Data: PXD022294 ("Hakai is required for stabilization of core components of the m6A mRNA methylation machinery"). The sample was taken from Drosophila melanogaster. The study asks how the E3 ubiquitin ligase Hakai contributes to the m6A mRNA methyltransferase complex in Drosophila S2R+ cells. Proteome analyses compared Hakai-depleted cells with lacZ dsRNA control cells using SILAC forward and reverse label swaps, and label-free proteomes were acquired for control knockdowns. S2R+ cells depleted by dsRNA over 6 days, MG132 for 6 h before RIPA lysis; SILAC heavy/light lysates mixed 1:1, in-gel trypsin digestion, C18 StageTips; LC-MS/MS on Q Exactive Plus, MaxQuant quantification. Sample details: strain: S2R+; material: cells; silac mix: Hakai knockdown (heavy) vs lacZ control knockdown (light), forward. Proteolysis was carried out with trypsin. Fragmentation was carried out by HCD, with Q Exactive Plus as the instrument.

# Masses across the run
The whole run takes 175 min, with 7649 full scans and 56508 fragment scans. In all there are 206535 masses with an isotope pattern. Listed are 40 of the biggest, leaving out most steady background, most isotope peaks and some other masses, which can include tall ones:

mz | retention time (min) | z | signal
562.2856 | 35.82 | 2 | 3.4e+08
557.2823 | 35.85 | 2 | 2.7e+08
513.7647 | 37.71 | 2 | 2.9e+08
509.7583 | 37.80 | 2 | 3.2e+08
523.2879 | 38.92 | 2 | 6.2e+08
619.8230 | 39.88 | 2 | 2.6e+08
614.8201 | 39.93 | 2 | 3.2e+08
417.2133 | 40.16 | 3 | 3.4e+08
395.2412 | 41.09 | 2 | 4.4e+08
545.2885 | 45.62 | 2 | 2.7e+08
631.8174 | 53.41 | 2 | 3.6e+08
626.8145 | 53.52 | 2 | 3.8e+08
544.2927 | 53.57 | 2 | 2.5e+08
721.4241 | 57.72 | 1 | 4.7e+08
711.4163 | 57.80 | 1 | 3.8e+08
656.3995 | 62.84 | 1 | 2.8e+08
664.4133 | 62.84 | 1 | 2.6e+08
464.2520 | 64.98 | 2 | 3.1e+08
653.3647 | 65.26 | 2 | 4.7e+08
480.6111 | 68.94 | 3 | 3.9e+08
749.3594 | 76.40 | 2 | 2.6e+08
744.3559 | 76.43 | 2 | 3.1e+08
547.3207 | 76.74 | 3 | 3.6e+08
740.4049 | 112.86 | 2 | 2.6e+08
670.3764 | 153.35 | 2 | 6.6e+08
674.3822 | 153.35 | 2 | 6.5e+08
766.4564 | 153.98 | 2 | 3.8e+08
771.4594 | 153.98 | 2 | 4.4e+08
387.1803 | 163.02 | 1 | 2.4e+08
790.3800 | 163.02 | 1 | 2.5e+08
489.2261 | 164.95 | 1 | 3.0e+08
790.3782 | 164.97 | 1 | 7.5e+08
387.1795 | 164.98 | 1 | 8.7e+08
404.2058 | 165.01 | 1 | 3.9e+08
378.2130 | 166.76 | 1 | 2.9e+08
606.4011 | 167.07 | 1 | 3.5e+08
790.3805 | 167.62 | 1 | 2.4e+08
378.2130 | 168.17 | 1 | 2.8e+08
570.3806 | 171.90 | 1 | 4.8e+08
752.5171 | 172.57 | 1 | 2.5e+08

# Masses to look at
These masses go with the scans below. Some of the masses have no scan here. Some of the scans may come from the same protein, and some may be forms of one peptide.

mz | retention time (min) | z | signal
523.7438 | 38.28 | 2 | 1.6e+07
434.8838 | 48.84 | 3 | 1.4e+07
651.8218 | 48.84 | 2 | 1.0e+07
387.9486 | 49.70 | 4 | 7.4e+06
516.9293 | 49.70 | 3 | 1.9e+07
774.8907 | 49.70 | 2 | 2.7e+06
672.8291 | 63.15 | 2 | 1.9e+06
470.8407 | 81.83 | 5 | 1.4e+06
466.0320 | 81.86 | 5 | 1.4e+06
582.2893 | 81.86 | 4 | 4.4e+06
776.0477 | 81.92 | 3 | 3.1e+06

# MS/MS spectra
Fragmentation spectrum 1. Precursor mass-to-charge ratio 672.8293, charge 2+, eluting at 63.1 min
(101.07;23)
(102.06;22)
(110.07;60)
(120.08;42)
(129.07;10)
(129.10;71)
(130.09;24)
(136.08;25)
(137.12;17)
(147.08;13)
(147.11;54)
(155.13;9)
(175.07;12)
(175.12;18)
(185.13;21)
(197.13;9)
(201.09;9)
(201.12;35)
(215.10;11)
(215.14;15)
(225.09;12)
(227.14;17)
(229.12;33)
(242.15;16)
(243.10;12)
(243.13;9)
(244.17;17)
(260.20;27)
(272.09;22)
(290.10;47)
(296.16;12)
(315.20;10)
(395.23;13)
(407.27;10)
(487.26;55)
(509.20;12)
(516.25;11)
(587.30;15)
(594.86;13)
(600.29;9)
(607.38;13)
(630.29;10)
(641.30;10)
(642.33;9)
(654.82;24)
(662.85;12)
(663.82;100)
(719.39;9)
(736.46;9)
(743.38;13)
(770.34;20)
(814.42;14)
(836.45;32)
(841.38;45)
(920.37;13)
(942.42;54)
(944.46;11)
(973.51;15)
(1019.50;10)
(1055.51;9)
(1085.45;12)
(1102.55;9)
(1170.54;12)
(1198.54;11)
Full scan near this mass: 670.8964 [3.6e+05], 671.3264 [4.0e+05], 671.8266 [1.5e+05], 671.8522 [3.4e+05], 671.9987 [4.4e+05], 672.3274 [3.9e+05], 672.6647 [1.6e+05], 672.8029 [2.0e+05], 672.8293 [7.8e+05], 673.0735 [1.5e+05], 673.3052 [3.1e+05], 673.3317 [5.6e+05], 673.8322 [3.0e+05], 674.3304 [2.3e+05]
First choice: (+42.01)-EAEHGGDVTFLK, likely
Source protein: Tyrosine--tRNA ligase (TyrRS, Q9VV60), if the peptide is right
Ions assigned:
| m/z | ion |
|---|---|
| 102.06 | Imm-E |
| 110.07 | Imm-H |
| 120.08 | Imm-F |
| 129.10 | y1-H2O |
| 130.09 | y1-NH3 |
| 147.11 | y1 |
| 201.09 | AE internal |
| 201.12 | VT internal |
| 215.10 | a2 |
| 225.09 | b2-H2O |
| 243.10 | b2 |
| 260.20 | y2 |
| 407.27 | y3 |
| 487.26 | y9^2 |
| 509.20 | b4 |
| 587.30 | y11^2 |
| 607.38 | y5 |
| 663.82 | prec-H2O^2 |
| 836.45 | y8 |
| 920.37 | b9-H2O |
| 973.51 | y9 |
| 1085.45 | b10 |
| 1102.55 | y10 |
| 1198.54 | b11 |

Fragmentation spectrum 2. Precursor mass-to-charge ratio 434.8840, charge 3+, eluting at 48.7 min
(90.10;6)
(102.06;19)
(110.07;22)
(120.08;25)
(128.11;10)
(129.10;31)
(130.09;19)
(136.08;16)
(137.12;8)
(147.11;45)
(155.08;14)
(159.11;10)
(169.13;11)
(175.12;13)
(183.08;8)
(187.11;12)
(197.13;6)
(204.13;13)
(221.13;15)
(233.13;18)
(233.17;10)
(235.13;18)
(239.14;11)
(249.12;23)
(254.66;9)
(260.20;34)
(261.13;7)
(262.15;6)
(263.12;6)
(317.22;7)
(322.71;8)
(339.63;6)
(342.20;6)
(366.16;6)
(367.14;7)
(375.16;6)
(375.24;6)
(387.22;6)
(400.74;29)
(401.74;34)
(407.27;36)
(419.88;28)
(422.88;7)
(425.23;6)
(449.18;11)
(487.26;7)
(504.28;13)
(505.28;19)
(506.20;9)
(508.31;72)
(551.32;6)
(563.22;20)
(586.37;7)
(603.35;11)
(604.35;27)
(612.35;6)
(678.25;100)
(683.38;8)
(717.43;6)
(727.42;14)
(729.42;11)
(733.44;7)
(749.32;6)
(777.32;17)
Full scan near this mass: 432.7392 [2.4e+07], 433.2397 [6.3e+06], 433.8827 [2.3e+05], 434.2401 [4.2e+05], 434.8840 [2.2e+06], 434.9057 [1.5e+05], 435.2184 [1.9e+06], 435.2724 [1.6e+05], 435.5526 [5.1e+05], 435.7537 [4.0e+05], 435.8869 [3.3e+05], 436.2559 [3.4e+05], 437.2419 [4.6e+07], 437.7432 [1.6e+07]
First choice: EAEHGGDVTFLK, probable
Source protein: Tyrosine--tRNA ligase (TyrRS, Q9VV60)
Ions assigned:
| m/z | ion |
|---|---|
| 102.06 | a1 |
| 110.07 | Imm-H |
| 120.08 | Imm-F |
| 129.10 | y1-H2O |
| 130.09 | y1-NH3 |
| 147.11 | y1 |
| 183.08 | b2-H2O |
| 204.13 | y3^2 |
| 221.13 | TF-CO internal |
| 249.12 | TF internal |
| 254.66 | y4^2 |
| 260.20 | y2 |
| 339.63 | b7-H2O^2 |
| 367.14 | HGGD internal |
| 407.27 | y3 |
| 449.18 | b4-H2O |
| 487.26 | y9^2 |
| 506.20 | b5-H2O |
| 508.31 | y4 |
| 563.22 | b6-H2O |
| 678.25 | b7-H2O |
| 777.32 | b8-H2O |

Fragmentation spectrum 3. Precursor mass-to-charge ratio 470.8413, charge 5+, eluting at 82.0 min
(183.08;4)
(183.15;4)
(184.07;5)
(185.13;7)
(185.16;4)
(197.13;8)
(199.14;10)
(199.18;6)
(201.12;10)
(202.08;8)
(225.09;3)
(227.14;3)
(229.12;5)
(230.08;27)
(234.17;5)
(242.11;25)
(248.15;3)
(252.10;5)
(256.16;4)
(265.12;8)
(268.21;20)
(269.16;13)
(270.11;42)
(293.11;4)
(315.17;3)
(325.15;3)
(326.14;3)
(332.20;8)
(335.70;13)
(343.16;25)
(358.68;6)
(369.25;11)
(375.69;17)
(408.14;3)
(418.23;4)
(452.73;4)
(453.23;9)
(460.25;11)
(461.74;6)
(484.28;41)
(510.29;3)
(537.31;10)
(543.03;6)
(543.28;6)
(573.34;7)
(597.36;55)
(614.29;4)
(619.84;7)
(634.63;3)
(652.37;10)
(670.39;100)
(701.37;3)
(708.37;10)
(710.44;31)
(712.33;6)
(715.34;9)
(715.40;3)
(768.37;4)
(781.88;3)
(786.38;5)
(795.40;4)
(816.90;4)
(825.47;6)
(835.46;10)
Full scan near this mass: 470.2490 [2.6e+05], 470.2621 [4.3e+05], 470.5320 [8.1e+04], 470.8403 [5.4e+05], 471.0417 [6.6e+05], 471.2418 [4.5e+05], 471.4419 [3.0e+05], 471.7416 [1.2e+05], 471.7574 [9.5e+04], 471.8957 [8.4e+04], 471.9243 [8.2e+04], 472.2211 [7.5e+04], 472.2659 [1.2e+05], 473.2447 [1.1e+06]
First choice: YEDLEK(+8.01)YYAEDK(+8.01)LHPGDLK(+8.01), likely
Source protein: Tyrosine--tRNA ligase (TyrRS, Q9VV60), if the peptide is right
Ions assigned:
| m/z | ion |
|---|---|
| 265.12 | a2 |
| 268.21 | y2 |
| 269.16 | y5^2 |
| 293.11 | b2 |
| 408.14 | b3 |
| 537.31 | y5 |
| 619.84 | y11^2 |
| 701.37 | y12^2 |
| 768.37 | b6-H2O |
| 786.38 | b6 |

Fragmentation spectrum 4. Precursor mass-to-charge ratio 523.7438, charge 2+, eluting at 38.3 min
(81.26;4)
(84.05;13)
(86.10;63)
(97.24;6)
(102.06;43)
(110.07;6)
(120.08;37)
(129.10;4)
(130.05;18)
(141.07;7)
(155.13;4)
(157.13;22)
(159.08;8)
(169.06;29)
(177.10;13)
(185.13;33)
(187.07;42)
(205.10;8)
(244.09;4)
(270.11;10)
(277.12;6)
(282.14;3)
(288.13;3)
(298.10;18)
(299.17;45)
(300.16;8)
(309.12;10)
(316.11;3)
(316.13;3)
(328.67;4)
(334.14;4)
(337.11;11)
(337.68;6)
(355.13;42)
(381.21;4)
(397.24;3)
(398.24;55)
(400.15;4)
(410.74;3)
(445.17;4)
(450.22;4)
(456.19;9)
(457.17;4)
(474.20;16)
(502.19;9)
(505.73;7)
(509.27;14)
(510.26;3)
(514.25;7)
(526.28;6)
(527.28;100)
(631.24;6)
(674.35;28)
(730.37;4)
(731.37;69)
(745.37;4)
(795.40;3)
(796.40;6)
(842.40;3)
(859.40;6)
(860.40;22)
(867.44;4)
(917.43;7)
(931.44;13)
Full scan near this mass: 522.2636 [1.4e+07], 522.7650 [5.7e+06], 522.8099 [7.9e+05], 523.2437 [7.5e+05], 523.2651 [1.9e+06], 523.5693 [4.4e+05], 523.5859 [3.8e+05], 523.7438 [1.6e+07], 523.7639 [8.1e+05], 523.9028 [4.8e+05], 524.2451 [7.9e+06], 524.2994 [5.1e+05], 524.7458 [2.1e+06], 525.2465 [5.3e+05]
First choice: EGEGFEVNR(+10.01), confident
Source protein: Tyrosine--tRNA ligase (TyrRS, Q9VV60)
Ions assigned:
| m/z | ion |
|---|---|
| 84.05 | Imm-E-H2O |
| 102.06 | a1 |
| 120.08 | Imm-F |
| 159.08 | a2 |
| 169.06 | b2-H2O |
| 177.10 | GF-CO internal |
| 185.13 | y1 |
| 187.07 | b2 |
| 205.10 | GF internal |
| 244.09 | GEG internal |
| 277.12 | FE internal |
| 282.14 | y2-NH3 |
| 298.10 | b3-H2O |
| 299.17 | y2 |
| 316.11 | b3 |
| 316.13 | EGF-H2O internal |
| 328.67 | y5-H2O^2 |
| 334.14 | EGF internal |
| 337.68 | y5^2 |
| 355.13 | b4-H2O |
| 381.21 | y3-NH3 |
| 398.24 | y3 |
| 450.22 | y8-H2O^2 |
| 502.19 | b5-H2O |
| 509.27 | y4-H2O |
| 510.26 | y4-NH3 |
| 527.28 | y4 |
| 631.24 | b6-H2O |
| 674.35 | y5 |
| 731.37 | y6 |
| 842.40 | y7-H2O |
| 917.43 | y8 |

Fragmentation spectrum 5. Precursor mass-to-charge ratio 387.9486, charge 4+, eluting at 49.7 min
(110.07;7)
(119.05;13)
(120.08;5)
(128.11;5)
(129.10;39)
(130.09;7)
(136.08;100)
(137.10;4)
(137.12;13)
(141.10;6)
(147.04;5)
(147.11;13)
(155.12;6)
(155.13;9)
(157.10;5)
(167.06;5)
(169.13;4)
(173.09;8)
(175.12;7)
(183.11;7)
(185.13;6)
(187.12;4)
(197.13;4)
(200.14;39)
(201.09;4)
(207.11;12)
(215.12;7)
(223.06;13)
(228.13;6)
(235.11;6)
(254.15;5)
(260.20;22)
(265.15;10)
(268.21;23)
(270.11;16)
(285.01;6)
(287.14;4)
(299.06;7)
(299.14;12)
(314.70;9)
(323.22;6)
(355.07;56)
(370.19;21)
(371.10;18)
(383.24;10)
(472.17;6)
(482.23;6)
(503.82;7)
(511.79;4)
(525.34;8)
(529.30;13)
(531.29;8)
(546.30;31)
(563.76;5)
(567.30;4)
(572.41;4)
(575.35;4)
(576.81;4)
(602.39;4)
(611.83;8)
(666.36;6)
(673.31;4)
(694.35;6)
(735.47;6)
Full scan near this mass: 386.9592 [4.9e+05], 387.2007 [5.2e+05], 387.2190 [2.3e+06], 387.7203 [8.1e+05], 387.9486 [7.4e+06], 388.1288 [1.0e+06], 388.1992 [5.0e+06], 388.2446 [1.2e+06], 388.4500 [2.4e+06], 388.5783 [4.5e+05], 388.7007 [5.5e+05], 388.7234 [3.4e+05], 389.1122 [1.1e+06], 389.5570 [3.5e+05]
First choice: YYAEDKLHPGDLK, confident
Source protein: Tyrosine--tRNA ligase (TyrRS, Q9VV60)
Ions assigned:
| m/z | ion |
|---|---|
| 110.07 | Imm-H |
| 129.10 | y1-H2O |
| 130.09 | y1-NH3 |
| 136.08 | Imm-Y |
| 147.11 | y1 |
| 260.20 | y2 |
| 265.15 | y5^2 |
| 270.11 | PGD internal |
| 299.14 | a2 |
| 511.79 | y9^2 |
| 529.30 | y5 |
| 567.30 | y10-H2O^2 |
| 611.83 | y11^2 |
| 666.36 | y6 |

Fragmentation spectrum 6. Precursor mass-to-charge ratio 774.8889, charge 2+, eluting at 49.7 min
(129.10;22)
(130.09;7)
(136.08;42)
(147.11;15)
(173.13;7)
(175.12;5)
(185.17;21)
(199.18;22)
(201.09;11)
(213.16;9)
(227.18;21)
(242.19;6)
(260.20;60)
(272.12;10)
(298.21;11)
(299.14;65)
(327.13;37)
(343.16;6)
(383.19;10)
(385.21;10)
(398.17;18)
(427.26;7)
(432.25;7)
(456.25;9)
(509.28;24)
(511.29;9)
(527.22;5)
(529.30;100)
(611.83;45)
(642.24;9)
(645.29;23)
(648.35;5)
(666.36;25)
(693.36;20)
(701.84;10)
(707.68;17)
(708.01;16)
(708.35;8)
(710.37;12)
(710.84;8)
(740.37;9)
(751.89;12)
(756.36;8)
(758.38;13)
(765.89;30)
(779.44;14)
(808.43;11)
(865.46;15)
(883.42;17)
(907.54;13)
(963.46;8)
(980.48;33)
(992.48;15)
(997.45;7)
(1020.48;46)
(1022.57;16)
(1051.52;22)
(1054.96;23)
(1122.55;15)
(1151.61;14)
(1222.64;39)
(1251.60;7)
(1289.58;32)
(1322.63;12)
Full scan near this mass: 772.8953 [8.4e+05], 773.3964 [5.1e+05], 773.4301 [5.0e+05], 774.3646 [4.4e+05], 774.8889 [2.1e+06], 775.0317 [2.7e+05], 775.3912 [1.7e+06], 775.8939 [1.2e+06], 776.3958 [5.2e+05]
Same neutral mass as scan 5, at another charge and at about the same time. The peaks in common include that scan's y1, y2, y5, y6 and y11^2.
First choice: YYAEDKLHPGDLK, confident
Source protein: Tyrosine--tRNA ligase (TyrRS, Q9VV60)
Ions assigned:
| m/z | ion |
|---|---|
| 129.10 | y1-H2O |
| 130.09 | y1-NH3 |
| 136.08 | Imm-Y |
| 147.11 | y1 |
| 201.09 | AE internal |
| 242.19 | y2-H2O |
| 260.20 | y2 |
| 299.14 | a2 |
| 327.13 | b2 |
| 383.19 | PGDL internal |
| 398.17 | b3 |
| 432.25 | y4 |
| 511.29 | y5-H2O |
| 527.22 | b4 |
| 529.30 | y5 |
| 611.83 | y11^2 |
| 642.24 | b5 |
| 645.29 | b11^2 |
| 648.35 | y6-H2O |
| 666.36 | y6 |
| 693.36 | y12^2 |
| 701.84 | b12^2 |
| 765.89 | prec-H2O^2 |
| 779.44 | y7 |
| 883.42 | b7 |
| 907.54 | y8 |
| 992.48 | a8 |
| 1020.48 | b8 |
| 1022.57 | y9 |
| 1151.61 | y10 |
| 1222.64 | y11 |
| 1289.58 | b11 |

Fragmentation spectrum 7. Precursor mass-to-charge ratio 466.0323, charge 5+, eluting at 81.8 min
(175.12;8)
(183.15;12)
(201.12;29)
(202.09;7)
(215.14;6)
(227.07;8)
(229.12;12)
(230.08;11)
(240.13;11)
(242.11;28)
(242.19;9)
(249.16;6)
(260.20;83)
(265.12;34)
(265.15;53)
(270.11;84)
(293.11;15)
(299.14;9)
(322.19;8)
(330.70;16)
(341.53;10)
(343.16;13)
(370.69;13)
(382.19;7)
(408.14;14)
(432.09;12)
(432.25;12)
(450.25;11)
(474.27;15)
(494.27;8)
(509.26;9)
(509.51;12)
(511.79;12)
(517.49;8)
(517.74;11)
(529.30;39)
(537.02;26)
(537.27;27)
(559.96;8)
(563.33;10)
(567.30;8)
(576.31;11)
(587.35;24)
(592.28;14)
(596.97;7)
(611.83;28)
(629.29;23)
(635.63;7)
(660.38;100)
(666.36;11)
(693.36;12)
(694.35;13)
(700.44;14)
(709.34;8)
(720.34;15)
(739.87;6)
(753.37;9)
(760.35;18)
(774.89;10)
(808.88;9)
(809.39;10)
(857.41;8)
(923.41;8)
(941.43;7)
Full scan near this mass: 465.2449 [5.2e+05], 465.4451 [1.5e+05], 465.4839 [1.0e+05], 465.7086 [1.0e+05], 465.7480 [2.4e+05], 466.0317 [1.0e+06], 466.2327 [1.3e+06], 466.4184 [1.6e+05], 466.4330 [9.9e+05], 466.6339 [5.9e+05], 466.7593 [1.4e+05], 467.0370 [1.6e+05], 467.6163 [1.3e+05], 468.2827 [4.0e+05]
Relative to scan 5, the neutral mass is about 777.36 Da heavier. Recurring here: that scan's y2, y5, y5^2, y6, y9^2 and y11^2.
First choice: YEDLEKYYAEDKLHPGDLK, confident
Source protein: Tyrosine--tRNA ligase (TyrRS, Q9VV60)
Ions assigned:
| m/z | ion |
|---|---|
| 242.19 | y2-H2O |
| 260.20 | y2 |
| 265.12 | a2 |
| 265.15 | y5^2 |
| 270.11 | PGD internal |
| 293.11 | b2 |
| 341.53 | y9^3 |
| 408.14 | b3 |
| 432.25 | y4 |
| 494.27 | DKLH internal |
| 511.79 | y9^2 |
| 529.30 | y5 |
| 567.30 | y10-H2O^2 |
| 576.31 | y10^2 |
| 611.83 | y11^2 |
| 666.36 | y6 |
| 693.36 | y12^2 |
| 760.35 | b6-H2O |
| 774.89 | y13^2 |
| 923.41 | b7-H2O |
| 941.43 | b7 |

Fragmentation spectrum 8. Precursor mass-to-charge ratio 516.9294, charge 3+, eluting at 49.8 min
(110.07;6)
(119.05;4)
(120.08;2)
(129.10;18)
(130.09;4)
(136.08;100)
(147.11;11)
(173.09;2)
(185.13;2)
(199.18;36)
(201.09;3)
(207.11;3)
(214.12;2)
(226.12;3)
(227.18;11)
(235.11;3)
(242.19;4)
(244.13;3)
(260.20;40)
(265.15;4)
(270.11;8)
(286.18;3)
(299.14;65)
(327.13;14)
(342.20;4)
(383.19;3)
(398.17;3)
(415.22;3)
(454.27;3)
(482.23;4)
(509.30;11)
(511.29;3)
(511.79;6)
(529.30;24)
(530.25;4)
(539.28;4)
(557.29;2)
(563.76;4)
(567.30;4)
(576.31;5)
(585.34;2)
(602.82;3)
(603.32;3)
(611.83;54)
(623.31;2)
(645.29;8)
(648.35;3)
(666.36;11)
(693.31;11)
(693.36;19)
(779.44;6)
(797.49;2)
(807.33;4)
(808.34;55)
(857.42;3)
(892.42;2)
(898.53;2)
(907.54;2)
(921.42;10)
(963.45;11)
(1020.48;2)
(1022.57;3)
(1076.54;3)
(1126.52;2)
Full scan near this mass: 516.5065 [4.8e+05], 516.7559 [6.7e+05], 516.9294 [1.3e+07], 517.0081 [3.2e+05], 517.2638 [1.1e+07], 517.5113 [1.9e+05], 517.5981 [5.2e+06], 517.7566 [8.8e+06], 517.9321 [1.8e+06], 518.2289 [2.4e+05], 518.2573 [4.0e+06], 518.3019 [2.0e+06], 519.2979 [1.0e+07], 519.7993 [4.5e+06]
The same neutral mass as scan 5, at another charge and at about the same time. Recurring here: scan 5's y1, y2, y5, y5^2, y6, y9^2 and y11^2.
First choice: YYAEDKLHPGDLK, confident
Source protein: Tyrosine--tRNA ligase (TyrRS, Q9VV60)
Ions assigned:
| m/z | ion |
|---|---|
| 110.07 | Imm-H |
| 129.10 | y1-H2O |
| 130.09 | y1-NH3 |
| 136.08 | Imm-Y |
| 147.11 | y1 |
| 173.09 | AE-CO internal |
| 201.09 | AE internal |
| 207.11 | YA-CO internal |
| 235.11 | YA internal |
| 242.19 | y2-H2O |
| 244.13 | DK internal |
| 260.20 | y2 |
| 265.15 | y5^2 |
| 270.11 | PGD internal |
| 299.14 | a2 |
| 327.13 | b2 |
| 383.19 | PGDL internal |
| 398.17 | b3 |
| 415.22 | y4-NH3 |
| 454.27 | y8^2 |
| 511.29 | y5-H2O |
| 511.79 | y9^2 |
| 529.30 | y5 |
| 567.30 | y10-H2O^2 |
| 576.31 | y10^2 |
| 602.82 | y11-H2O^2 |
| 603.32 | y11-H2O^2 iso1 |
| 611.83 | y11^2 |
| 645.29 | b11^2 |
| 648.35 | y6-H2O |
| 666.36 | y6 |
| 693.36 | y12^2 |
| 779.44 | y7 |
| 907.54 | y8 |
| 1020.48 | b8 |
| 1022.57 | y9 |

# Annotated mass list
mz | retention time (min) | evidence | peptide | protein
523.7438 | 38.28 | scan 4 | EGEGFEVNR(+10.01) | TyrRS
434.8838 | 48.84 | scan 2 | EAEHGGDVTFLK | TyrRS
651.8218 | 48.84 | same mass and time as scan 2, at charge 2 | EAEHGGDVTFLK | TyrRS
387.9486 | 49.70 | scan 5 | YYAEDKLHPGDLK | TyrRS
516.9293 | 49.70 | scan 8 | YYAEDKLHPGDLK | TyrRS
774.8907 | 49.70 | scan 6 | YYAEDKLHPGDLK | TyrRS
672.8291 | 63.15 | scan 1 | (+42.01)-EAEHGGDVTFLK (uncertain) | TyrRS, if the peptide is right
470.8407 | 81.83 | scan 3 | YEDLEK(+8.01)YYAEDK(+8.01)LHPGDLK(+8.01) (uncertain) | TyrRS, if the peptide is right
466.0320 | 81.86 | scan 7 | YEDLEKYYAEDKLHPGDLK | TyrRS
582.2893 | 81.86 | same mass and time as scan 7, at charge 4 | YEDLEKYYAEDKLHPGDLK | TyrRS
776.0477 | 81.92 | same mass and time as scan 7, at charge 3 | YEDLEKYYAEDKLHPGDLK | TyrRS

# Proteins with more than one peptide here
- Scans 2, 4, 5, 6, 7 and 8: 4 peptides of Tyrosine--tRNA ligase (TyrRS, Q9VV60). These scans cover residues 273-312 of its 525 residues. Scans 1 and 3 may belong here too.